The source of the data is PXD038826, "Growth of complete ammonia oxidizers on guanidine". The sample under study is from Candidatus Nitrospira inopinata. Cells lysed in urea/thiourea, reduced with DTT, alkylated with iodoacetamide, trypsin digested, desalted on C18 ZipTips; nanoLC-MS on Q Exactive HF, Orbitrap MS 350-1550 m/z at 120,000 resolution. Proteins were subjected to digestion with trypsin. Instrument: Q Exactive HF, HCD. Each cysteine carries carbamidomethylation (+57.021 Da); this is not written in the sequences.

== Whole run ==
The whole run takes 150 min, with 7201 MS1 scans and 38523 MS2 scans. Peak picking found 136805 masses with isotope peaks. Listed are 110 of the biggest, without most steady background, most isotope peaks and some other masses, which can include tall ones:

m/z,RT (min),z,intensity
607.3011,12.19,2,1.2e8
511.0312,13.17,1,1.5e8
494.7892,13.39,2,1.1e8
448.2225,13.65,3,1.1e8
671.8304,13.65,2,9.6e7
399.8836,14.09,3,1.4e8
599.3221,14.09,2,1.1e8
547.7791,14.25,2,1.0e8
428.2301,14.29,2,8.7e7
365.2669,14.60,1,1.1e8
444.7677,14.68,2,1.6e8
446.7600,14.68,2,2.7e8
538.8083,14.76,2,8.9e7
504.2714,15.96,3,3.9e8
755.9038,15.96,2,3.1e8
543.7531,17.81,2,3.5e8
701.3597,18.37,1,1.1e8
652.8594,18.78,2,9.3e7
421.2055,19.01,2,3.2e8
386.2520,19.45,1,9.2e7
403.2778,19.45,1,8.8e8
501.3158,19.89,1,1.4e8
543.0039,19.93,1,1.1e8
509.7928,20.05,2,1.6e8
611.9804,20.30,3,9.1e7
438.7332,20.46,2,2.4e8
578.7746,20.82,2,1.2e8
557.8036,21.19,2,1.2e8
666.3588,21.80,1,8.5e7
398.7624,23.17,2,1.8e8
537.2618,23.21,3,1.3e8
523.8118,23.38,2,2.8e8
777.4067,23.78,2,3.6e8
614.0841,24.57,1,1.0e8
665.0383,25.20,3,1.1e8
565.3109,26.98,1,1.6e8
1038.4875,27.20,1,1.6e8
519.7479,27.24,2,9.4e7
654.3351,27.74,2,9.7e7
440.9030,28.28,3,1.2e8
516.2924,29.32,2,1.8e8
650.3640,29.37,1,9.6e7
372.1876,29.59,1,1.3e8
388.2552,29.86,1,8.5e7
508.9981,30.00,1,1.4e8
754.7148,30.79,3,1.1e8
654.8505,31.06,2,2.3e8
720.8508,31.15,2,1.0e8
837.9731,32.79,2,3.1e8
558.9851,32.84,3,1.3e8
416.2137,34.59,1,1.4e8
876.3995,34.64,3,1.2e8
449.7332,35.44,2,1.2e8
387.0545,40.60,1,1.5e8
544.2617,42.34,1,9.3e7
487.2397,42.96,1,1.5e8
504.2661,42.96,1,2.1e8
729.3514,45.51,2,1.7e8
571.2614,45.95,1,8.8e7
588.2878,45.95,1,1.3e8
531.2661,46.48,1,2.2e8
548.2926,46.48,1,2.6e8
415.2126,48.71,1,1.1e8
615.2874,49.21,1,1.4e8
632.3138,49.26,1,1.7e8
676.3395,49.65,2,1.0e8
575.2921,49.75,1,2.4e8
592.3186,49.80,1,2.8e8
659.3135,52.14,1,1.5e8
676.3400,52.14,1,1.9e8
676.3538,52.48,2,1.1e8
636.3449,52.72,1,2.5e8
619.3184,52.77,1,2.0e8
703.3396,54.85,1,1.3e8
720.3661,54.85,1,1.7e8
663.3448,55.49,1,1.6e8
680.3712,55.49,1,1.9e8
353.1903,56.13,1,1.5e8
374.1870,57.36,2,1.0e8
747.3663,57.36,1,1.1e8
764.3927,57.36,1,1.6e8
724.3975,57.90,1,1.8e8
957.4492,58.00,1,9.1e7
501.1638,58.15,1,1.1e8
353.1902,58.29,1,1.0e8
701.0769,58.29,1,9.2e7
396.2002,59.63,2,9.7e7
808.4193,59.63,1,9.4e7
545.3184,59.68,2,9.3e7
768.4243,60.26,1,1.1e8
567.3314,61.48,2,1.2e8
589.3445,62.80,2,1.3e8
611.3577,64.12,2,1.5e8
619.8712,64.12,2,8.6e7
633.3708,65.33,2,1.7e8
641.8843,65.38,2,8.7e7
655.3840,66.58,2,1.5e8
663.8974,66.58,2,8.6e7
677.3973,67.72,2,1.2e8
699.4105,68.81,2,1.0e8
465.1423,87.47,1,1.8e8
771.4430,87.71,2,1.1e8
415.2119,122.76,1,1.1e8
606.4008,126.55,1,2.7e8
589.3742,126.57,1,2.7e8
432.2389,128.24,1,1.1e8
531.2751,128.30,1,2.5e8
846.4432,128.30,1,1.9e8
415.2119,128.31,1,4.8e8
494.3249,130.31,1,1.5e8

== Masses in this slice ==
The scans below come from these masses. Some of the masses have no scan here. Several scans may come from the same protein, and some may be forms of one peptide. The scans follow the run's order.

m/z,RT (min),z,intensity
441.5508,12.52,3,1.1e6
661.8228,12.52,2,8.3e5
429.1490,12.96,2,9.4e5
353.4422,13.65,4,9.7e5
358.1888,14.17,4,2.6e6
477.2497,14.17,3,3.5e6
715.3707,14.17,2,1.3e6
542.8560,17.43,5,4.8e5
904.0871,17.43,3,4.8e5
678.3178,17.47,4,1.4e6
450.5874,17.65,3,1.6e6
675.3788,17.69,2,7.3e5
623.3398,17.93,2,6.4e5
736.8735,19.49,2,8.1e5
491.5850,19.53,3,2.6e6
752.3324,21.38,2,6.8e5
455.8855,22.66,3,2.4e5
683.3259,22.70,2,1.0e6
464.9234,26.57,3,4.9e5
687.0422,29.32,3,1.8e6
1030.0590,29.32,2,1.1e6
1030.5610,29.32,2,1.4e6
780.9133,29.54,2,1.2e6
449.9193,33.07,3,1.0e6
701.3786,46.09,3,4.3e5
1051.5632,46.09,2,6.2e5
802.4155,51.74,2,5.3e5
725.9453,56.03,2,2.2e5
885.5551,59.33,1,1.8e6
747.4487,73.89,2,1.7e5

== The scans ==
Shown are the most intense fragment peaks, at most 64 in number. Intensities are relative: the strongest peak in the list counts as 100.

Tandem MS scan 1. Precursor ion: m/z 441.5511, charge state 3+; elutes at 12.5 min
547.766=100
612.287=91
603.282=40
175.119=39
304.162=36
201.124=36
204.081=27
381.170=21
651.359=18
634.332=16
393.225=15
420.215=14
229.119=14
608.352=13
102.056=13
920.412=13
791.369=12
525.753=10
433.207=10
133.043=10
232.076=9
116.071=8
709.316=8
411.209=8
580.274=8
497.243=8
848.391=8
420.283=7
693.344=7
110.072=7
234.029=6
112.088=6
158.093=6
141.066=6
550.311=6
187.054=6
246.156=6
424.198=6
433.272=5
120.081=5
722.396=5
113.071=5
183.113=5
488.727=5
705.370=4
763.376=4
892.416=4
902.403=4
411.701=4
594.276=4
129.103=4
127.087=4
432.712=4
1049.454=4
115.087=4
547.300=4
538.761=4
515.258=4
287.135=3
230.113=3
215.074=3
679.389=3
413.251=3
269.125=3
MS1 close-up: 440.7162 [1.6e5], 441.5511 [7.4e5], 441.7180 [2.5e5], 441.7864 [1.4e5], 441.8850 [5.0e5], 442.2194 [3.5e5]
What each peak is:
  175.119 y1 +R
  304.162 y2 +E
  433.207 y3 +E
  580.274 y4 +F
  709.316 y5 +E
  497.243 y7^2 +QR
  547.766 y8^2 +T
  612.287 y9^2 +E
  229.119 b2 +VE
  158.093 y1-17
  287.135 y2-17
  848.391 y6-17
  488.727 y7-17^2
  538.761 y8-18^2
  603.282 y9-18^2
  201.124 a2
  230.113 internal TQ
  515.258 internal ETQR
  102.056 imm E
  112.088 imm R-17
  120.081 imm F
Candidate: VETQREFEER (secure, 99%)
Protein: Putative Pyruvate decarboxylase (NITINOP_2195, A0A0S4KTS1, Candidatus Nitrospira)

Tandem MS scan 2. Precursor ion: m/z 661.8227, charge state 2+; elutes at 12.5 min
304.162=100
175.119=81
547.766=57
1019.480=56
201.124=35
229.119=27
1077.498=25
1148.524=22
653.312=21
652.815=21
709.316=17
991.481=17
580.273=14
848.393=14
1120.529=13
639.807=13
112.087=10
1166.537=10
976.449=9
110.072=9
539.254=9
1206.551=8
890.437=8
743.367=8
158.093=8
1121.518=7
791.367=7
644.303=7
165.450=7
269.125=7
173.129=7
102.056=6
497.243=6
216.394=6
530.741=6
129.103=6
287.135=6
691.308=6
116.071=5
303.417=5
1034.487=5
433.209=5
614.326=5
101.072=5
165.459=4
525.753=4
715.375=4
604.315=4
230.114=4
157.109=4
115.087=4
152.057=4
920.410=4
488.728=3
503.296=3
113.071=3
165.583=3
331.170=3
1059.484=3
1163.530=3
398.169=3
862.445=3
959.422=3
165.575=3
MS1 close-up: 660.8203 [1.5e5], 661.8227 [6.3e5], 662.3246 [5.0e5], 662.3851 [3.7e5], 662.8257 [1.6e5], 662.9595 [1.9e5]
Same neutral mass as scan 1, in a different charge state and at about the same time. Recurring here: scan 1's b2, y1, y2, y3, y4, y5, y7^2 and y8^2.
What each peak is:
  175.119 y1 +R
  304.162 y2 +E
  433.209 y3 +E
  580.273 y4 +F
  709.316 y5 +E
  497.243 y7^2 +QR
  547.766 y8^2 +T
  229.119 b2 +VE
  614.326 b5 +TQR
  743.367 b6 +E
  890.437 b7 +F
  1019.480 b8 +E
  1148.524 b9 +E
  157.109 y1-18
  158.093 y1-17
  287.135 y2-17
  691.308 y5-18
  848.393 y6-17
  976.449 y7-17
  488.728 y7-17^2
  1077.498 y8-17
  539.254 y8-17^2
  1206.551 y9-17
  201.124 a2
  715.375 a6
  862.445 a7
  991.481 a8
  1120.529 a9
  652.815 precursor-18^2
  653.312 precursor-17^2
  230.114 internal TQ
  101.072 imm Q
  102.056 imm E
  112.087 imm R-17
Candidate: VETQREFEER (secure, 99%)
Protein: Putative Pyruvate decarboxylase (NITINOP_2195, A0A0S4KTS1, Candidatus Nitrospira)

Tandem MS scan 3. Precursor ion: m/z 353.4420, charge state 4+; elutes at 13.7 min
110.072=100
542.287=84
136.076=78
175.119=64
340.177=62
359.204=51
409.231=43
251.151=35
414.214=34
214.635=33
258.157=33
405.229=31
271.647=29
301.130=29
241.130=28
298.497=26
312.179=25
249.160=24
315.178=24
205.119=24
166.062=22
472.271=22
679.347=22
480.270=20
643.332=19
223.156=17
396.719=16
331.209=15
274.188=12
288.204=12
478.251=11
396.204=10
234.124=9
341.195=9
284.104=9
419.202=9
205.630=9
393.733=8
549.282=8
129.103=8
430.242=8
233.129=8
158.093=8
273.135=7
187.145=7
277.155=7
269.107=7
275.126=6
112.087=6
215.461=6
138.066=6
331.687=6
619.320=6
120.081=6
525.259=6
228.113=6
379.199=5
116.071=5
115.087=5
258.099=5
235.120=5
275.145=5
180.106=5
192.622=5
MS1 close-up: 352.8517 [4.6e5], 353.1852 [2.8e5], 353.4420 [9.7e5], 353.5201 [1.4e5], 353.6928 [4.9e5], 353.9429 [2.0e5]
What each peak is:
  175.119 y1 +R
  274.188 y2 +V
  405.229 y3 +M
  542.287 y4 +H
  271.647 y4^2
  679.347 y5 +H
  340.177 y5^2
  396.719 y6^2 +L
  478.251 y7^2 +Y
  258.157 b2 +TR
  359.204 b3 +T
  180.106 b3^2
  619.320 b5 +PY
  158.093 y1-17
  525.259 y4-17
  241.130 b2-17
  341.195 b3-18
  331.209 a3
  223.156 internal LH-28
  249.160 internal YL-28
  251.151 internal LH
  269.107 internal HM
  275.126 internal HH
  277.155 internal YL
  110.072 imm H
  112.087 imm R-17
  136.076 imm Y
Candidate: TRTPYLHHMVR (secure, 99%)
Protein: Putative Pyruvate decarboxylase (NITINOP_2195, A0A0S4KTS1, Candidatus Nitrospira)
Probably co-isolated: YHLYAPHR, 3+, precursor 352.85. Ions: b2 301.130, y2 312.179, y3 409.231, b3 414.214, y4 480.270, y5 643.332

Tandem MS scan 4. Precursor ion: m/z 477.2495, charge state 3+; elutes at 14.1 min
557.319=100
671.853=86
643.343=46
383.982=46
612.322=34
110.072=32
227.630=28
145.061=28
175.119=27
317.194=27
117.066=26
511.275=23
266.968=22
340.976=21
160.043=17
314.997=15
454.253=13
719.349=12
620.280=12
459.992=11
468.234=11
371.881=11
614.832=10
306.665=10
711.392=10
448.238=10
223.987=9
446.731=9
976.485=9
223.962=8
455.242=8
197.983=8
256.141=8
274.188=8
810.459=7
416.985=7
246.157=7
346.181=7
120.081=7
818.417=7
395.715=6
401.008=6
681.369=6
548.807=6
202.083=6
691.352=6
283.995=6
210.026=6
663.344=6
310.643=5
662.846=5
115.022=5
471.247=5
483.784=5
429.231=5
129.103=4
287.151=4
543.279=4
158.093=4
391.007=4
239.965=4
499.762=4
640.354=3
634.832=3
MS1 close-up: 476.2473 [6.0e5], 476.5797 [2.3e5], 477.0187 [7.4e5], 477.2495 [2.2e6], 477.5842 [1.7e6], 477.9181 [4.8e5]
What each peak is:
  175.119 y1 +R
  246.157 y2 +A
  317.194 y3 +A
  454.253 y4 +H
  227.630 y4^2
  511.275 y5 +G
  256.141 y5^2
  612.322 y6 +T
  306.665 y6^2
  711.392 y7 +V
  810.459 y8 +V
  483.784 y9^2 +R
  557.319 y10^2 +F
  614.832 y11^2 +D
  643.343 y12^2 +G
  429.231 y12^3
  671.853 y13^2 +G
  448.238 y13^3
  145.061 b2 +SG
  202.083 b3 +G
  620.280 b6 +DFR
  310.643 b6^2
  719.349 b7 +V
  818.417 b8 +V
  976.485 b10 +TG
  158.093 y1-17
  548.807 y10-17^2
  634.832 y12-17^2
  662.846 y13-18^2
  663.344 y13-17^2
  117.066 a2
  691.352 a7
  471.247 precursor-18^3
  110.072 imm H
  120.081 imm F
Candidate: SGGDFRVVTGHAAR (secure, 99%)
Protein: Right handed beta helix domain-containing protein (NITINOP_2435, A0A0S4KUD4, Candidatus Nitrospira)

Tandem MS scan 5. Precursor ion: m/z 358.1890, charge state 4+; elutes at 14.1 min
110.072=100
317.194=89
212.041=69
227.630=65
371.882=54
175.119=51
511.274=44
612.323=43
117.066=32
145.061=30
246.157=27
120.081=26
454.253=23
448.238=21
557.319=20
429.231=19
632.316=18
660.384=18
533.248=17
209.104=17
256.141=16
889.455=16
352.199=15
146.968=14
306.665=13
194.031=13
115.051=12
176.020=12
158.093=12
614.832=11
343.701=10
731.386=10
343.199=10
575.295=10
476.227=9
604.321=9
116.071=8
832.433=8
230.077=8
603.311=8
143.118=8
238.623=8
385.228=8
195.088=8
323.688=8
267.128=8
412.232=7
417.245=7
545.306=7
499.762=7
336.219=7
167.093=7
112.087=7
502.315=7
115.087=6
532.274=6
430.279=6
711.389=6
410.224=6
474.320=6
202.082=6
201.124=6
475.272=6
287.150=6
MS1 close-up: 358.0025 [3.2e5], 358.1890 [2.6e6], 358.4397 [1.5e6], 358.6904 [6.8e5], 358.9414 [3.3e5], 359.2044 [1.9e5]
Same neutral mass as scan 4, in a different charge state and at about the same time. The peaks in common include that scan's y5^2, y6, y6^2, y7, y10^2, y11^2, y12^3 and y13^3.
What each peak is:
  175.119 y1 +R
  246.157 y2 +A
  317.194 y3 +A
  454.253 y4 +H
  227.630 y4^2
  511.274 y5 +G
  256.141 y5^2
  612.323 y6 +T
  306.665 y6^2
  711.389 y7 +V
  557.319 y10^2 +FRV
  371.882 y10^3
  614.832 y11^2 +D
  410.224 y11^3
  429.231 y12^3 +G
  448.238 y13^3 +G
  145.061 b2 +SG
  202.082 b3 +G
  158.093 y1-17
  475.272 y9-17^2
  117.066 a2
  115.051 internal GG
  167.093 internal GH-28
  195.088 internal GH
  201.124 internal VT
  209.104 internal HA
  230.077 internal GGD
  476.227 internal GDFR
  502.315 internal FRVV
  110.072 imm H
  112.087 imm R-17
  120.081 imm F
Candidate: SGGDFRVVTGHAAR (secure, 99%)
Protein: Right handed beta helix domain-containing protein (NITINOP_2435, A0A0S4KUD4, Candidatus Nitrospira)

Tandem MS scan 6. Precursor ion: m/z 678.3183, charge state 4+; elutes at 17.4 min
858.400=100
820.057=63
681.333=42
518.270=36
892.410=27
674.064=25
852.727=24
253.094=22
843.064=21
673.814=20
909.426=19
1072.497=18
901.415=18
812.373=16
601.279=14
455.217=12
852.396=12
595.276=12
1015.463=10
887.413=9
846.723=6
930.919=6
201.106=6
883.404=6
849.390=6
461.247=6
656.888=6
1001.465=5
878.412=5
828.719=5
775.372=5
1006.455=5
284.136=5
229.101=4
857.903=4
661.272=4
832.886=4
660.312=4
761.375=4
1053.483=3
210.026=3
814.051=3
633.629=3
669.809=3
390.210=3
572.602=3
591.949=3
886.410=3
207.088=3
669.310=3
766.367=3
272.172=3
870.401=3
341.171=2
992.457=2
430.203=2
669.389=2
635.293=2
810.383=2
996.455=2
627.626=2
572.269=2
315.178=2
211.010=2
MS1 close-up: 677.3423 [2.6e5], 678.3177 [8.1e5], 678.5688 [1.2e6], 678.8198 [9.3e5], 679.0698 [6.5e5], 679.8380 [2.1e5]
What each peak is:
  390.210 y3 +NTR
  461.247 y4 +A
  518.270 y5 +G
  681.333 y6 +Y
  341.171 y6^2
  812.373 y7 +M
  909.426 y8 +P
  455.217 y8^2
  996.455 y9 +S
  1053.483 y10 +G
  930.919 y18^2
  1072.497 y21^2 +PSV
  820.057 y24^3 +GTR
  858.400 y25^3 +N(deam)
  253.094 b2 +HN(deam)
  284.136 b5^2 +GTR
  857.903 b17^2
  572.269 b17^3
  901.415 b18^2 +S
  601.279 b18^3
  633.629 b19^3 +P
  1015.463 b20^2 +M
  660.312 b13-17^2
  849.390 b17-17^2
  1006.455 b20-18^2
  673.814 precursor-18^4
  674.064 precursor-17^4
  201.106 internal PM-28
  229.101 internal PM
  315.178 internal GTR
  430.203 internal N(deam)GTR
  572.602 b17^3 iso1
Candidate: HN(deam)GTRPSVSGGREYGTGSPMYGANTR (probable, 95%)
Protein: Right handed beta helix domain-containing protein (NITINOP_2435, A0A0S4KUD4, Candidatus Nitrospira)

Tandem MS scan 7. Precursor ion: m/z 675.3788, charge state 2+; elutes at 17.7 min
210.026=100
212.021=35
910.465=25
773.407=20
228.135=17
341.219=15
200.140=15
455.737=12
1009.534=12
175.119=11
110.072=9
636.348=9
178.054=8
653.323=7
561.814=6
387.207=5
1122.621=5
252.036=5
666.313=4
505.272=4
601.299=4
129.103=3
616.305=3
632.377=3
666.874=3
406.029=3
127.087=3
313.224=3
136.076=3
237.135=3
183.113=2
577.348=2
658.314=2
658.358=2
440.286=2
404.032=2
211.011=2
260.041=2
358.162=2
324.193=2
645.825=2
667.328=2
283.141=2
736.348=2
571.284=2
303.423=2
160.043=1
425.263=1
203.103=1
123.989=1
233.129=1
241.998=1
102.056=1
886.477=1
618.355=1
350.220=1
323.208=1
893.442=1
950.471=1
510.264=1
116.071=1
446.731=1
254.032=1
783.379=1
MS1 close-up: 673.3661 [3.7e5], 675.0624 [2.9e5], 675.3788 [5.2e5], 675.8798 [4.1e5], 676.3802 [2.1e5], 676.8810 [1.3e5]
What each peak is:
  175.119 y1 +R
  636.348 y5
  773.407 y6 +H
  387.207 y6^2
  910.465 y7 +H
  455.737 y7^2
  1009.534 y8 +V
  505.272 y8^2
  1122.621 y9 +L
  561.814 y9^2
  618.355 y10^2 +L
  228.135 b2 +NL
  341.219 b3 +L
  440.286 b4 +V
  577.348 b5 +H
  893.442 y7-17
  446.731 y7-18^2
  323.208 b3-18
  324.193 b3-17
  200.140 a2
  313.224 a3
  237.135 internal VH
  350.220 internal LVH
  110.072 imm H
Candidate: NLLVHHNTFVR (secure, 99%)
Protein: Right handed beta helix domain-containing protein (NITINOP_2435, A0A0S4KUD4, Candidatus Nitrospira)

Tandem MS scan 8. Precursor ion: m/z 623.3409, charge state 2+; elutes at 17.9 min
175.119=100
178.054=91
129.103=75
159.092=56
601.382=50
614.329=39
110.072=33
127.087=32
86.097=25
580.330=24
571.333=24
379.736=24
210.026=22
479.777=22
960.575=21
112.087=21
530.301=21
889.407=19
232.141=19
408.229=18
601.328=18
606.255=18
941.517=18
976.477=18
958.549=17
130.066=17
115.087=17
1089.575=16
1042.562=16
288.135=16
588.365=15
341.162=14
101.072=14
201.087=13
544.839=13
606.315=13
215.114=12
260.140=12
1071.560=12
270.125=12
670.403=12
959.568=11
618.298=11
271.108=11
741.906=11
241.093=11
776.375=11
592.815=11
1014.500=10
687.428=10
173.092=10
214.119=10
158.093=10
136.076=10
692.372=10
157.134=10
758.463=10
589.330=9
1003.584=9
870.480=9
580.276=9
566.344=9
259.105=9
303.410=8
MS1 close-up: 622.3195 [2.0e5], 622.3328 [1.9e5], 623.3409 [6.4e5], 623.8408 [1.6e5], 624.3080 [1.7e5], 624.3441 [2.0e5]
What each peak is:
  175.119 y1 +R
  588.365 y5
  687.428 y6 +V
  758.463 y7 +A
  379.736 y7^2
  958.549 y9 +AE
  479.777 y9^2
  530.301 y10^2 +T
  288.135 b2 +WT
  1071.560 b10
  158.093 y1-17
  571.333 y5-17
  670.403 y6-17
  870.480 y8-17
  941.517 y9-17
  1042.562 y10-17
  270.125 b2-18
  341.162 b3-18
  260.140 a2
  614.329 precursor-18^2
  112.087 imm R-17
  159.092 imm W
Candidate: WTAEAVGTVRR (probable, 95%)
Protein: Anhydro-N-acetylmuramic acid kinase (anmK, A0A0S4KUR9, Candidatus Nitrospira)

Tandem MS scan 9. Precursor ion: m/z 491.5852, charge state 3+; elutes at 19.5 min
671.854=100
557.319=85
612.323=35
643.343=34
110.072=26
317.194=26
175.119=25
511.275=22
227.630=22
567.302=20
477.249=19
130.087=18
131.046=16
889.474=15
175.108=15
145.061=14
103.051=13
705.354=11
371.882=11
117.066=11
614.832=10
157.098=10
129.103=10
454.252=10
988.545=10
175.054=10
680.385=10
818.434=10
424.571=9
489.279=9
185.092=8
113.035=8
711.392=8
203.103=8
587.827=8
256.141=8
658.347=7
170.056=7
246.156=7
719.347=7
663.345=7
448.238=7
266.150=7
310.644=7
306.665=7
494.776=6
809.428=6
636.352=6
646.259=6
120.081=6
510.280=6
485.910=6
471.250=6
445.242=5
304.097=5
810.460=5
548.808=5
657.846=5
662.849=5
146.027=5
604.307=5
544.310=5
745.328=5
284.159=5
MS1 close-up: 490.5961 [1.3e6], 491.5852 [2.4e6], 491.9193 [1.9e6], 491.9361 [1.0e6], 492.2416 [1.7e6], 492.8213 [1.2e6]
Compared with scan 5, the neutral mass is about 43.01 Da heavier. Recurring here: that scan's y5, y5^2, y6, y6^2, y7, y10^2, y11^2 and y13^3.
What each peak is:
  175.119 y1 +R
  246.156 y2 +A
  317.194 y3 +A
  454.252 y4 +H
  227.630 y4^2
  511.275 y5 +G
  256.141 y5^2
  612.323 y6 +T
  306.665 y6^2
  711.392 y7 +V
  810.460 y8 +V
  557.319 y10^2 +FR
  614.832 y11^2 +D
  643.343 y12^2 +G
  671.854 y13^2 +G
  448.238 y13^3
  131.046 b1 +(carb)-S
  548.808 y10-17^2
  662.849 y13-18^2
  663.345 y13-17^2
  170.056 b2-18
  646.259 b6-17
  745.328 b7-17
  103.051 a1
  485.910 precursor-17^3
  110.072 imm H
  120.081 imm F
Candidate: (carb)-SGGDFRVVTGHAAR (probable, 90%)
Protein: Right handed beta helix domain-containing protein (NITINOP_2435, A0A0S4KUD4, Candidatus Nitrospira)

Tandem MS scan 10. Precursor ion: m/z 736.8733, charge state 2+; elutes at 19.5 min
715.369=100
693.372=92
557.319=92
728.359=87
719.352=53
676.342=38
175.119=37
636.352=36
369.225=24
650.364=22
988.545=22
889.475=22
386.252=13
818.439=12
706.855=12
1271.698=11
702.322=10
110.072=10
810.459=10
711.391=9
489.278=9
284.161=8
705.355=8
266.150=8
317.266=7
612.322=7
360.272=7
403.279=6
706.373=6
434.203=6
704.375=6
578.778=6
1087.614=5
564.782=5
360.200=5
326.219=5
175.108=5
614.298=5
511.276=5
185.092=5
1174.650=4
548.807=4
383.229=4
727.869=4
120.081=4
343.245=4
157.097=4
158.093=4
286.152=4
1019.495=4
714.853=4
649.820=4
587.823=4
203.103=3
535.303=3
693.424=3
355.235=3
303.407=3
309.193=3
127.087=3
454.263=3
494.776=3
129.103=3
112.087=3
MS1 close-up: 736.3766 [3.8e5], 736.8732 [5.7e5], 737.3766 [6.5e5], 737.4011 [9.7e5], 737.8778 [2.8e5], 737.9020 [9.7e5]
The same neutral mass as scan 9, at another charge and at about the same time. Recurring here: scan 9's y1, y5, y6, y7, y8 and y10^2.
What each peak is:
  175.119 y1 +R
  511.276 y5
  612.322 y6 +T
  711.391 y7 +V
  810.459 y8 +V
  557.319 y10^2 +FR
  1019.495 b10
  578.778 b11^2 +H
  614.298 b12^2 +A
  649.820 b13^2 +A
  158.093 y1-17
  548.807 y10-17^2
  727.869 precursor-18^2
  728.359 precursor-17^2
  110.072 imm H
  112.087 imm R-17
  120.081 imm F
Candidate: (carb)-SGGDFRVVTGHAAR (favoured, 70%)
Protein: Right handed beta helix domain-containing protein (NITINOP_2435, A0A0S4KUD4, Candidatus Nitrospira), if the peptide is right

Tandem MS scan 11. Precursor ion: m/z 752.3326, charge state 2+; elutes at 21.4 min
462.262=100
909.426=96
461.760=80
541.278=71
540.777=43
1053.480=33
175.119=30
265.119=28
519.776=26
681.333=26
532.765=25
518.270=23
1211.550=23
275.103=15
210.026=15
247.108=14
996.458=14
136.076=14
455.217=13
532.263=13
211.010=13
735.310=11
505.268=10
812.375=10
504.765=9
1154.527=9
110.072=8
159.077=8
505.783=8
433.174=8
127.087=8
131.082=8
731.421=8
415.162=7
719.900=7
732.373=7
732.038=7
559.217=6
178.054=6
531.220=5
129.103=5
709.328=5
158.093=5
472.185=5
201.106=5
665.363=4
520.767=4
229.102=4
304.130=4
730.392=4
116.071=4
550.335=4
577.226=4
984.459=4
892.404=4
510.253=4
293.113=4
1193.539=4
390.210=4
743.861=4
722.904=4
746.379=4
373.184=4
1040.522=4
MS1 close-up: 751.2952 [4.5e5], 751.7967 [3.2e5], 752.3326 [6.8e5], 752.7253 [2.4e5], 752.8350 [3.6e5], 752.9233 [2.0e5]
Relative to scan 6, this peptide measures about 1206.59 Da lighter. Recurring here: that scan's y3, y5, y6, y7, y8, y8^2, y9 and y10.
What each peak is:
  175.119 y1 +R
  390.210 y3 +NT
  518.270 y5 +GA
  681.333 y6 +Y
  812.375 y7 +M
  909.426 y8 +P
  455.217 y8^2
  996.458 y9 +S
  1053.480 y10 +G
  1154.527 y11 +T
  1211.550 y12 +G
  293.113 b2 +EY
  158.093 y1-17
  373.184 y3-17
  892.404 y8-17
  1193.539 y12-18
  275.103 b2-18
  433.174 b4-18
  577.226 b6-18
  265.119 a2
  136.076 imm Y
Candidate: EYGTGSPMYGANTR (secure, 99%)
Protein: Right handed beta helix domain-containing protein (NITINOP_2435, A0A0S4KUD4, Candidatus Nitrospira)

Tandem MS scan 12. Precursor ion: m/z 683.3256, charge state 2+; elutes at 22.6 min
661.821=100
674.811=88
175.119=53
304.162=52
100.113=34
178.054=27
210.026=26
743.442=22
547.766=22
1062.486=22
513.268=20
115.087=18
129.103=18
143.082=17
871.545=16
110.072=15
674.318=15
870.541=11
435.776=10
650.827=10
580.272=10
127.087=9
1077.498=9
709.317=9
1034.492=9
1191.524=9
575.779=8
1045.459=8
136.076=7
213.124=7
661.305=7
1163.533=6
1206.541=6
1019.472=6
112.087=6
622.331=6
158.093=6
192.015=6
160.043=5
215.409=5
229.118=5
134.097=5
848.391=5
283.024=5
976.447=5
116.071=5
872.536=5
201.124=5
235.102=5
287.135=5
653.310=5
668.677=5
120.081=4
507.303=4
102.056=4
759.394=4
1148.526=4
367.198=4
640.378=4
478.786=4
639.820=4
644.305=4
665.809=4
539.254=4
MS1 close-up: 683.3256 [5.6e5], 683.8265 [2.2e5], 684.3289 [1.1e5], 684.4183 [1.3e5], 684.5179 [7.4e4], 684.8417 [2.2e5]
Against scan 1, this peptide measures about 43.01 Da heavier. Shared peaks include scan 1's y1, y2, y4, y5 and y8^2.
What each peak is:
  175.119 y1 +R
  304.162 y2 +E
  580.272 y4 +FE
  709.317 y5 +E
  547.766 y8^2 +TQR
  143.082 b1 +(carb)-V
  1062.486 b8
  1191.524 b9 +E
  158.093 y1-17
  287.135 y2-17
  848.391 y6-17
  976.447 y7-17
  1077.498 y8-17
  539.254 y8-17^2
  1206.541 y9-17
  1045.459 b8-17
  115.087 a1
  1034.492 a8
  1163.533 a9
  674.318 precursor-18^2
  674.811 precursor-17^2
  102.056 imm E
  112.087 imm R-17
  120.081 imm F
Candidate: (carb)-VETQREFEER (probable, 90%)
Protein: Putative Pyruvate decarboxylase (NITINOP_2195, A0A0S4KTS1, Candidatus Nitrospira)

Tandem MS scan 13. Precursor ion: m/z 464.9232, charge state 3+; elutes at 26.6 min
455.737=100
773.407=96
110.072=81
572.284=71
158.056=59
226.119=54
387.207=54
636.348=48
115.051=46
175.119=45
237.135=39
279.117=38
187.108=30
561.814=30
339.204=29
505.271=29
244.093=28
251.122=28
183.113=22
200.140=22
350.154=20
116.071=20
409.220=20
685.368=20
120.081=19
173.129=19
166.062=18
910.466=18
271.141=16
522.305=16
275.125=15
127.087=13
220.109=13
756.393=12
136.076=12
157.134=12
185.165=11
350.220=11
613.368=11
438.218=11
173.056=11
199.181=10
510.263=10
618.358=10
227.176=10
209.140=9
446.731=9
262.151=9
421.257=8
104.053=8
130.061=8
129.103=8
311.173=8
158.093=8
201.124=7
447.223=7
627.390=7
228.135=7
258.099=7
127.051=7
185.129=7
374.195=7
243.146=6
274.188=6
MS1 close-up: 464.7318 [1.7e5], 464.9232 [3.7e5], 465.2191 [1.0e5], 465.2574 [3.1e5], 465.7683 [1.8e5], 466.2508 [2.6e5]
Relative to scan 7, the neutral mass is about 43.00 Da heavier. Shared peaks include that scan's y5, y6, y6^2, y7, y7^2, y8^2, y9^2 and y10^2. Shifted by that mass: that scan's b2 to 271.141.
What each peak is:
  175.119 y1 +R
  274.188 y2 +V
  421.257 y3 +F
  522.305 y4 +T
  636.348 y5 +N
  773.407 y6 +H
  387.207 y6^2
  910.466 y7 +H
  455.737 y7^2
  505.271 y8^2 +V
  561.814 y9^2 +L
  618.358 y10^2 +L
  158.056 b1 +(carb)-N
  271.141 b2 +L
  158.093 y1-17
  446.731 y7-18^2
  447.223 y7-17^2
  130.061 a1
  243.146 a2
  199.181 internal LL-28
  209.140 internal VH-28
  227.176 internal LL
  237.135 internal VH
  275.125 internal HH
  350.220 internal LVH
  374.195 internal VHH
  110.072 imm H
  120.081 imm F
Candidate: (carb)-NLLVHHNTFVR (probable, 90%)
Protein: Right handed beta helix domain-containing protein (NITINOP_2435, A0A0S4KUD4, Candidatus Nitrospira)

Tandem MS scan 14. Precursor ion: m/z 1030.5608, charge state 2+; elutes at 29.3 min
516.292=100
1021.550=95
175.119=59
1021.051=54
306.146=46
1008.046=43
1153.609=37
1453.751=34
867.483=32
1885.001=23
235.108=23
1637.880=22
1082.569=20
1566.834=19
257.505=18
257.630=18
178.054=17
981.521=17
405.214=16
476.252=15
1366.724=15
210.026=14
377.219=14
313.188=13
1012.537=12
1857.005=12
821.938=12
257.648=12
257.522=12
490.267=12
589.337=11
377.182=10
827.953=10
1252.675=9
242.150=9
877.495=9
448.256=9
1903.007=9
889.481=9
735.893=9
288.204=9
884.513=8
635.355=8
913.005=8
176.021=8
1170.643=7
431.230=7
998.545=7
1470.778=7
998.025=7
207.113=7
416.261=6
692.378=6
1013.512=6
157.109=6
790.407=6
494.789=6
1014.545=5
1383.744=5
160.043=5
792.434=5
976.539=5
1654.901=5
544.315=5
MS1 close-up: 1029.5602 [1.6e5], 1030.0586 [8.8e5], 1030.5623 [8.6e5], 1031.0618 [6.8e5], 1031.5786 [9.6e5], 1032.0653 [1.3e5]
What each peak is:
  175.119 y1 +R
  288.204 y2 +L
  416.261 y3 +Q
  884.513 y7
  998.545 y8 +N
  1170.643 y10 +AT
  635.355 y11^2 +V
  1383.744 y12 +N
  692.378 y12^2
  1470.778 y13 +S
  735.893 y13^2
  792.434 y14^2 +L
  1654.901 y15 +A
  827.953 y15^2
  877.495 y16^2 +V
  913.005 y17^2 +A
  235.108 b2 +YA
  306.146 b3 +A
  405.214 b4 +V
  476.252 b5 +A
  589.337 b6 +L
  790.407 b8 +SN
  889.481 b9 +V
  1885.001 b18
  157.109 y1-18
  867.483 y7-17
  981.521 y8-17
  1082.569 y9-17
  1153.609 y10-17
  1252.675 y11-17
  1366.724 y12-17
  1453.751 y13-17
  1566.834 y14-17
  1637.880 y15-17
  207.113 a2
  377.219 a4
  448.256 a5
  1857.005 a18
  1021.051 precursor-18^2
  1021.550 precursor-17^2
  242.150 internal QL
  313.188 internal AAVA
Candidate: YAAVALSNVATNPNRTQLR at M+1 (secure, 99%)
Protein: Right handed beta helix domain-containing protein (NITINOP_2435, A0A0S4KUD4, Candidatus Nitrospira)

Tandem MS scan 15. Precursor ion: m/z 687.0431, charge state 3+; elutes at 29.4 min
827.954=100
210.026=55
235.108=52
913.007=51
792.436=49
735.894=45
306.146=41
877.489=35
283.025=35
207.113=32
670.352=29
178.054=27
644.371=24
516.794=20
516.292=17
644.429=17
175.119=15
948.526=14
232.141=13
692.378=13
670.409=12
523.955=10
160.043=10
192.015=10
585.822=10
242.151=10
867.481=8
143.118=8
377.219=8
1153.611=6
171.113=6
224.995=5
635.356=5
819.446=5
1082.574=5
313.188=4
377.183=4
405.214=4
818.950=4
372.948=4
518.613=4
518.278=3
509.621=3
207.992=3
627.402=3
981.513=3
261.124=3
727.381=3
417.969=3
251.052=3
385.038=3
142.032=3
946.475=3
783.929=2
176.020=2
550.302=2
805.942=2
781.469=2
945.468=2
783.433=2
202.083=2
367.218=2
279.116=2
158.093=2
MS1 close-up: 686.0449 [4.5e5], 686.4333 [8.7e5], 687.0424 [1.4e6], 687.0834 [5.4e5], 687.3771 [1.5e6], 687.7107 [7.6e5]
What each peak is:
  175.119 y1 +R
  550.302 y9^2
  585.822 y10^2 +A
  635.356 y11^2 +V
  692.378 y12^2 +N
  735.894 y13^2 +S
  792.436 y14^2 +L
  827.954 y15^2 +A
  877.489 y16^2 +V
  913.007 y17^2 +A
  948.526 y18^2 +A
  235.108 b2 +YA
  306.146 b3 +A
  405.214 b4 +V
  158.093 y1-17
  867.481 y7-17
  1082.574 y9-17
  1153.611 y10-17
  727.381 y13-17^2
  783.433 y14-18^2
  783.929 y14-17^2
  818.950 y15-18^2
  819.446 y15-17^2
  207.113 a2
  377.219 a4
  143.118 internal AV-28
  171.113 internal AV
  202.083 internal SN
  242.151 internal QL
  313.188 internal AAVA
Candidate: YAAVALSNVATNPNRTQLR (secure, 99%)
Protein: Right handed beta helix domain-containing protein (NITINOP_2435, A0A0S4KUD4, Candidatus Nitrospira)

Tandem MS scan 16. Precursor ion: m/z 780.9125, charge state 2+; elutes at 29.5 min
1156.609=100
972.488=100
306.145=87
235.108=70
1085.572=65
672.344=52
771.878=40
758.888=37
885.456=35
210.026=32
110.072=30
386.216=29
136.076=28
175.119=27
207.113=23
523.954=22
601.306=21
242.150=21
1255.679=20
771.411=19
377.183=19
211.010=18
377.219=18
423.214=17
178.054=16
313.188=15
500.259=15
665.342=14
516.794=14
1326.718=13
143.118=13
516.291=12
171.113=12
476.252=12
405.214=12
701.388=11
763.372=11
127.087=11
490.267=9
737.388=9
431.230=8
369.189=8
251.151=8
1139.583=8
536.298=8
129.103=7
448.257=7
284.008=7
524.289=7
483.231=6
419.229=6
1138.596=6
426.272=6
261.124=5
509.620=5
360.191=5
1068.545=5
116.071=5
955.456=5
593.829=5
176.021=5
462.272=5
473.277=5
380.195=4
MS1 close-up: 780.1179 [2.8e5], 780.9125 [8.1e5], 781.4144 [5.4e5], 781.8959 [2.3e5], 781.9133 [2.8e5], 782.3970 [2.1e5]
Against scan 15, the neutral mass is about 498.30 Da lighter. Shared peaks include that scan's b2, b3, b4 and y1.
What each peak is:
  175.119 y1 +R
  386.216 y3 +PN
  500.259 y4 +N
  601.306 y5 +T
  672.344 y6 +A
  771.411 y7 +V
  885.456 y8 +N
  972.488 y9 +S
  1085.572 y10 +L
  1156.609 y11 +A
  1255.679 y12 +V
  1326.718 y13 +A
  235.108 b2 +YA
  306.145 b3 +A
  405.214 b4 +V
  476.252 b5 +A
  369.189 y3-17
  483.231 y4-17
  955.456 y9-17
  1068.545 y10-17
  1138.596 y11-18
  1139.583 y11-17
  207.113 a2
  377.219 a4
  448.257 a5
  143.118 internal AV-28
  171.113 internal AV
  242.150 internal AAV
  313.188 internal AAVA
  136.076 imm Y
Candidate: YAAVALSNVATNPNR (secure, 99%)
Protein: Right handed beta helix domain-containing protein (NITINOP_2435, A0A0S4KUD4, Candidatus Nitrospira)

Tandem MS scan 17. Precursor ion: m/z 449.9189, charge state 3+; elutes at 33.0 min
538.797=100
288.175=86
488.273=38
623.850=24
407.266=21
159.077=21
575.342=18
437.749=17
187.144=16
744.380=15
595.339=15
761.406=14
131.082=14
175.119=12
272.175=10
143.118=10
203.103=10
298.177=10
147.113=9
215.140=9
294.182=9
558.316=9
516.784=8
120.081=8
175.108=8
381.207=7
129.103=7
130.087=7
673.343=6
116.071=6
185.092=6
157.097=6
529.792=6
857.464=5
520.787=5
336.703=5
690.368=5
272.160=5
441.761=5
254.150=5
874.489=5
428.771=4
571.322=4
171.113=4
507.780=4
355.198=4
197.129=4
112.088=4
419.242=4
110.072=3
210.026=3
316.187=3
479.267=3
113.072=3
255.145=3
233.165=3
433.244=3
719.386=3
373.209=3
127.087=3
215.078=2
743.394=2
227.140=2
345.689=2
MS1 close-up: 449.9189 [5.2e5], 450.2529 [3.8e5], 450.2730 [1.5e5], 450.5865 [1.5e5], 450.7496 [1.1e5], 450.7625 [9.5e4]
What each peak is:
  175.119 y1 +R
  272.175 y2 +P
  575.342 y4 +FR
  288.175 y4^2
  690.368 y5 +D
  345.689 y5^2
  761.406 y6 +A
  381.207 y6^2
  874.489 y7 +I
  437.749 y7^2
  488.273 y8^2 +T
  595.339 y10^2 +IT
  623.850 y11^2 +G
  159.077 b2 +TG
  272.160 b3 +I
  373.209 b4 +T
  538.797 b10^2
  255.145 y2-17
  558.316 y4-17
  673.343 y5-17
  743.394 y6-18
  744.380 y6-17
  857.464 y7-17
  479.267 y8-18^2
  254.150 b3-18
  355.198 b4-18
  529.792 b10-18^2
  131.082 a2
  143.118 internal GI-28
  171.113 internal GI
  175.108 internal TT-28
  185.092 internal TT-18
  187.144 internal IT-28
  197.129 internal IT-18
  203.103 internal TT
  215.140 internal IT
  298.177 internal ITT-18
  316.187 internal ITT
  112.088 imm R-17
  120.081 imm F
Candidate: TGITTIADFRPR (secure, 99%)
Protein: Anhydro-N-acetylmuramic acid kinase (anmK, A0A0S4KUR9, Candidatus Nitrospira)

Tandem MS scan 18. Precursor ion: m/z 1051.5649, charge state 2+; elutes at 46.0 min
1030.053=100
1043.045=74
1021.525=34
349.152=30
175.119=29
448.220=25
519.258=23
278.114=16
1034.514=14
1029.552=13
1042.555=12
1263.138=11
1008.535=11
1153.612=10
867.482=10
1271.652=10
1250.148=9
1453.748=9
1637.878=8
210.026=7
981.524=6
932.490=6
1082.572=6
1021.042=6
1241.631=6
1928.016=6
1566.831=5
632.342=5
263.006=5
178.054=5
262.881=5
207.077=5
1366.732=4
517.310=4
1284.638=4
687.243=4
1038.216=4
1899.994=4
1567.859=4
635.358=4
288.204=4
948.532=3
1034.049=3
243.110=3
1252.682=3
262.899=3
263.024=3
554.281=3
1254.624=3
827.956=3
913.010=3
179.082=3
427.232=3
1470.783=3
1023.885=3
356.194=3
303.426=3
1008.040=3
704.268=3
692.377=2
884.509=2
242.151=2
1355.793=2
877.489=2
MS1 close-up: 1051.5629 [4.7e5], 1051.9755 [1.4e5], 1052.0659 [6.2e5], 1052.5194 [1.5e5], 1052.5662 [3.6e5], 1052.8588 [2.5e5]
Compared with scan 15, the neutral mass is about 43.01 Da heavier. The peaks in common include scan 15's y1, y11^2, y12^2, y15^2, y16^2, y17^2 and y18^2. Shifted by that mass: that scan's b2 to 278.114, b3 to 349.152, b4 to 448.220.
What each peak is:
  175.119 y1 +R
  288.204 y2 +L
  517.310 y4 +TQ
  884.509 y7 +PNR
  635.358 y11^2
  692.377 y12^2 +N
  1470.783 y13 +S
  827.956 y15^2 +AL
  877.489 y16^2 +V
  913.010 y17^2 +A
  948.532 y18^2 +A
  207.077 b1 +(carb)-Y
  278.114 b2 +A
  349.152 b3 +A
  448.220 b4 +V
  519.258 b5 +A
  632.342 b6 +L
  932.490 b9 +SNV
  1928.016 b18
  867.482 y7-17
  981.524 y8-17
  1082.572 y9-17
  1153.612 y10-17
  1252.682 y11-17
  1366.732 y12-17
  1453.748 y13-17
  1566.831 y14-17
  1637.878 y15-17
  179.082 a1
  1042.555 precursor-18^2
  1043.045 precursor-17^2
  242.151 internal QL
Candidate: (carb)-YAAVALSNVATNPNRTQLR (probable, 90%)
Protein: Right handed beta helix domain-containing protein (NITINOP_2435, A0A0S4KUD4, Candidatus Nitrospira)

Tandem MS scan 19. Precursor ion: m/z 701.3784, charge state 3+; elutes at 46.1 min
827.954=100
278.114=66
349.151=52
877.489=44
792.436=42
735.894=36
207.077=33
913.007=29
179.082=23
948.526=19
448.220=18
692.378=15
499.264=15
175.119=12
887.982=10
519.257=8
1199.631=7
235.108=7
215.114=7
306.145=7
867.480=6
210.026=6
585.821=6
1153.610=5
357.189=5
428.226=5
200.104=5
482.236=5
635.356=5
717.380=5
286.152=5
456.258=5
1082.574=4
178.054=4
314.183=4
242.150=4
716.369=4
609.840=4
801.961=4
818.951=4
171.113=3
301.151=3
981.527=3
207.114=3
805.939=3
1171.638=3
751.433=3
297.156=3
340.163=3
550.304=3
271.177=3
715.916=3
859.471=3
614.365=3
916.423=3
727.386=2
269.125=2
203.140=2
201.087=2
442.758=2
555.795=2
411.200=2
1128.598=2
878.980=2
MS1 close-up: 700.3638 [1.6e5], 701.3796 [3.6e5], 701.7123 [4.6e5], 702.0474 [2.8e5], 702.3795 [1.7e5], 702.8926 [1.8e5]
Same neutral mass as scan 18, at another charge and at about the same time. The peaks in common include scan 18's b5, y1, y11^2, y12^2, y15^2, y16^2, y17^2 and y18^2.
What each peak is:
  175.119 y1 +R
  442.758 y7^2
  550.304 y9^2 +TN
  585.821 y10^2 +A
  635.356 y11^2 +V
  692.378 y12^2 +N
  735.894 y13^2 +S
  792.436 y14^2 +L
  827.954 y15^2 +A
  877.489 y16^2 +V
  913.007 y17^2 +A
  948.526 y18^2 +A
  207.077 b1 +(carb)-Y
  278.114 b2 +A
  349.151 b3 +A
  448.220 b4 +V
  519.257 b5 +A
  271.177 y2-17
  867.480 y7-17
  981.527 y8-17
  1082.574 y9-17
  1153.610 y10-17
  727.386 y13-17^2
  818.951 y15-18^2
  179.082 a1
  171.113 internal AV
  242.150 internal QL
  301.151 internal SNV
Candidate: (carb)-YAAVALSNVATNPNRTQLR (probable, 90%)
Protein: Right handed beta helix domain-containing protein (NITINOP_2435, A0A0S4KUD4, Candidatus Nitrospira)

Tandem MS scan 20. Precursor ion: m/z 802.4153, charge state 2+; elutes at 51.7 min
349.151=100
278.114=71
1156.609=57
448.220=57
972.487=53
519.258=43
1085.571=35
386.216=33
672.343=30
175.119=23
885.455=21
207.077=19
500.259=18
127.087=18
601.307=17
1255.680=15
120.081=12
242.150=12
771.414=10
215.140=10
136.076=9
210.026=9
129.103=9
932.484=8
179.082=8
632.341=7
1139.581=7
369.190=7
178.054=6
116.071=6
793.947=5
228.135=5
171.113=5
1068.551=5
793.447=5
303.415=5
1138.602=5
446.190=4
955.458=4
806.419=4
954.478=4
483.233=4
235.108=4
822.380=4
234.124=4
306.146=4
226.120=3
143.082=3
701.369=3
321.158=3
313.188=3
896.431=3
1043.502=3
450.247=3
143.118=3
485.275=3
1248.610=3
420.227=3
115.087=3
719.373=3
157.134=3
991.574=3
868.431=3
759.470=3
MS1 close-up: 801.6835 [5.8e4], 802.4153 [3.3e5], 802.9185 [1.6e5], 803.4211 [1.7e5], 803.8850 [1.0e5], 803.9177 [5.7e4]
Relative to scan 16, the neutral mass is about 43.01 Da heavier. Recurring here: scan 16's y5, y6, y7, y8, y9, y10, y11 and y12. Shifted by that mass: that scan's b2 to 278.114, b3 to 349.151, b4 to 448.220, b5 to 519.258.
What each peak is:
  175.119 y1 +R
  386.216 y3 +PN
  500.259 y4 +N
  601.307 y5 +T
  672.343 y6 +A
  771.414 y7 +V
  885.455 y8 +N
  972.487 y9 +S
  1085.571 y10 +L
  1156.609 y11 +A
  1255.680 y12 +V
  207.077 b1 +(carb)-Y
  278.114 b2 +A
  349.151 b3 +A
  448.220 b4 +V
  519.258 b5 +A
  632.341 b6 +L
  719.373 b7 +S
  932.484 b9 +NV
  369.190 y3-17
  483.233 y4-17
  868.431 y8-17
  954.478 y9-18
  955.458 y9-17
  1068.551 y10-17
  1138.602 y11-18
  1139.581 y11-17
  701.369 b7-18
  179.082 a1
  321.158 a3
  420.227 a4
  115.087 internal AA-28
  143.082 internal AA
  143.118 internal AV-28
  171.113 internal AV
  242.150 internal AAV
  313.188 internal AAVA
  136.076 imm Y
Candidate: (carb)-YAAVALSNVATNPNR (probable, 90%)
Protein: Right handed beta helix domain-containing protein (NITINOP_2435, A0A0S4KUD4, Candidatus Nitrospira)

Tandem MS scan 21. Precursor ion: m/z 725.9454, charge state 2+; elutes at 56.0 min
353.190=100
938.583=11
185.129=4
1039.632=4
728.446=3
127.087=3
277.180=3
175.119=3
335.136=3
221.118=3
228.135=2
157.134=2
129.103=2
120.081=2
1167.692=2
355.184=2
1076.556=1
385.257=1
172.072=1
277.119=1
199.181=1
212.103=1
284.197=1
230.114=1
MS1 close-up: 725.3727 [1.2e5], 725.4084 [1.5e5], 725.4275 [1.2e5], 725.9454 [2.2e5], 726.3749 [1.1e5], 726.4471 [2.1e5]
What each peak is:
  175.119 y1 +R
  385.257 y3 +PL
  728.446 y6 +PVF
  938.583 y8 +PL
  1039.632 y9 +T
  1167.692 y10 +Q
  185.129 b2 +AL
  284.197 b3 +V
  157.134 a2
  120.081 imm F
Candidate: ALVQTPLPVFPLR (secure, 99%)
Protein: Putative Pyruvate decarboxylase (NITINOP_2195, A0A0S4KTS1, Candidatus Nitrospira)

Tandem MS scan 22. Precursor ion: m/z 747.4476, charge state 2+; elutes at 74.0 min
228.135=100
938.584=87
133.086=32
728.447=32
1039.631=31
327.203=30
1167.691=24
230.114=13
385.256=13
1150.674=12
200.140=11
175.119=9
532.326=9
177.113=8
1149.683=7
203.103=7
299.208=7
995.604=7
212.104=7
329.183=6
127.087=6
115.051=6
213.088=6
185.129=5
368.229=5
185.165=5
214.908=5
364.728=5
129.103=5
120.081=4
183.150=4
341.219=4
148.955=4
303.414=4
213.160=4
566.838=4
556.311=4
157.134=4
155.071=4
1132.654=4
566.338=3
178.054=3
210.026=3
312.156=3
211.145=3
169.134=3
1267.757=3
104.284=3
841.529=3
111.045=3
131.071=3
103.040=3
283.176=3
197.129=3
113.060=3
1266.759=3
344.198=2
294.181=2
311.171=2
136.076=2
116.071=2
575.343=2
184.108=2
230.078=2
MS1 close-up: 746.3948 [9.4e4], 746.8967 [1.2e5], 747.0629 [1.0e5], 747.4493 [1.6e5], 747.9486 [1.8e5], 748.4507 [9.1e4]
Compared with scan 21, the neutral mass is about 43.00 Da heavier. Recurring here: scan 21's y1, y3, y6, y8, y9 and y10. Moved by the same mass: that scan's b2 to 228.135, b3 to 327.203.
What each peak is:
  175.119 y1 +R
  385.256 y3 +PL
  532.326 y4 +F
  728.447 y6 +PV
  364.728 y6^2
  841.529 y7 +L
  938.584 y8 +P
  1039.631 y9 +T
  1167.691 y10 +Q
  1266.759 y11 +V
  115.051 b1 +(carb)-A
  228.135 b2 +L
  327.203 b3 +V
  556.311 b5 +QT
  368.229 y3-17
  1149.683 y10-18
  1150.674 y10-17
  575.343 y10-18^2
  200.140 a2
  299.208 a3
  169.134 internal PV-28
  183.150 internal PL-28
  185.165 internal LV-28
  197.129 internal PV
  211.145 internal PL
  212.104 internal QT-18
  213.160 internal LV
  230.114 internal QT
  311.171 internal VQT-18
  329.183 internal VQT
  341.219 internal LVQ
  344.198 internal PVF
  120.081 imm F
  1267.757 y11 iso1
Candidate: (carb)-ALVQTPLPVFPLR (probable, 90%)
Protein: Putative Pyruvate decarboxylase (NITINOP_2195, A0A0S4KTS1, Candidatus Nitrospira)

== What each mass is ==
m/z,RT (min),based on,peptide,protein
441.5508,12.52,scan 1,VETQREFEER,Putative Pyruvate decarboxylase (A0A0S4KTS1)
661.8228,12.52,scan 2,VETQREFEER,Putative Pyruvate decarboxylase (A0A0S4KTS1)
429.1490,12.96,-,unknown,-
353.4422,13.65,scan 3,TRTPYLHHMVR,Putative Pyruvate decarboxylase (A0A0S4KTS1)
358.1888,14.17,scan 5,SGGDFRVVTGHAAR,Right handed beta helix domain-containing protein (A0A0S4KUD4)
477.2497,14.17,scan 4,SGGDFRVVTGHAAR,Right handed beta helix domain-containing protein (A0A0S4KUD4)
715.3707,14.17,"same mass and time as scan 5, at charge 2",SGGDFRVVTGHAAR,Right handed beta helix domain-containing protein (A0A0S4KUD4)
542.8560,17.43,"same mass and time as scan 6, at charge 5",HN(deam)GTRPSVSGGREYGTGSPMYGANTR,Right handed beta helix domain-containing protein (A0A0S4KUD4)
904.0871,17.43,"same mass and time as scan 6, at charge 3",HN(deam)GTRPSVSGGREYGTGSPMYGANTR,Right handed beta helix domain-containing protein (A0A0S4KUD4)
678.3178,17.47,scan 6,HN(deam)GTRPSVSGGREYGTGSPMYGANTR,Right handed beta helix domain-containing protein (A0A0S4KUD4)
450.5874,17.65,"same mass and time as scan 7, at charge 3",NLLVHHNTFVR,Right handed beta helix domain-containing protein (A0A0S4KUD4)
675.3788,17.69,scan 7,NLLVHHNTFVR,Right handed beta helix domain-containing protein (A0A0S4KUD4)
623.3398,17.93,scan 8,WTAEAVGTVRR,anmK
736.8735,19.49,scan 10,(carb)-SGGDFRVVTGHAAR (uncertain),"Right handed beta helix domain-containing protein (A0A0S4KUD4), if the peptide is right"
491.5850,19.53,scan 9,(carb)-SGGDFRVVTGHAAR,Right handed beta helix domain-containing protein (A0A0S4KUD4)
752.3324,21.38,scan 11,EYGTGSPMYGANTR,Right handed beta helix domain-containing protein (A0A0S4KUD4)
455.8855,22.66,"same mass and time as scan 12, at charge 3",(carb)-VETQREFEER,Putative Pyruvate decarboxylase (A0A0S4KTS1)
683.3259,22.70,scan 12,(carb)-VETQREFEER,Putative Pyruvate decarboxylase (A0A0S4KTS1)
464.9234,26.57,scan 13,(carb)-NLLVHHNTFVR,Right handed beta helix domain-containing protein (A0A0S4KUD4)
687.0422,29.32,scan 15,YAAVALSNVATNPNRTQLR,Right handed beta helix domain-containing protein (A0A0S4KUD4)
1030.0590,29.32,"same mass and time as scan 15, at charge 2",YAAVALSNVATNPNRTQLR,Right handed beta helix domain-containing protein (A0A0S4KUD4)
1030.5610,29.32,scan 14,YAAVALSNVATNPNRTQLR at M+1,Right handed beta helix domain-containing protein (A0A0S4KUD4)
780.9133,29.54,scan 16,YAAVALSNVATNPNR,Right handed beta helix domain-containing protein (A0A0S4KUD4)
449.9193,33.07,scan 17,TGITTIADFRPR,anmK
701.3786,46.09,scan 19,(carb)-YAAVALSNVATNPNRTQLR,Right handed beta helix domain-containing protein (A0A0S4KUD4)
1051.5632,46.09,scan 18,(carb)-YAAVALSNVATNPNRTQLR,Right handed beta helix domain-containing protein (A0A0S4KUD4)
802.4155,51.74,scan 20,(carb)-YAAVALSNVATNPNR,Right handed beta helix domain-containing protein (A0A0S4KUD4)
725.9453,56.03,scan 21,ALVQTPLPVFPLR,Putative Pyruvate decarboxylase (A0A0S4KTS1)
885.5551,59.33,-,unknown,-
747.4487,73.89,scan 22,(carb)-ALVQTPLPVFPLR,Putative Pyruvate decarboxylase (A0A0S4KTS1)

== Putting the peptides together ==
- Scans 1, 2, 3, 12, 21 and 22: 3 peptides of Putative Pyruvate decarboxylase (NITINOP_2195, A0A0S4KTS1, Candidatus Nitrospira). These scans cover residues 108-118, 329-341 and 499-508 of its 551 residues.
- Scans 4, 5, 6, 7, 9, 11, 13, 14, 15, 16, 18, 19 and 20: 6 peptides of Right handed beta helix domain-containing protein (NITINOP_2435, A0A0S4KUD4, Candidatus Nitrospira). These scans cover residues 113-157, 330-340 and 443-456 of its 503 residues. Scan 10 may belong here too.
- Scans 8 and 17: 2 peptides of Anhydro-N-acetylmuramic acid kinase (anmK, A0A0S4KUR9, Candidatus Nitrospira). These scans cover residues 131-142 and 286-296 of its 396 residues.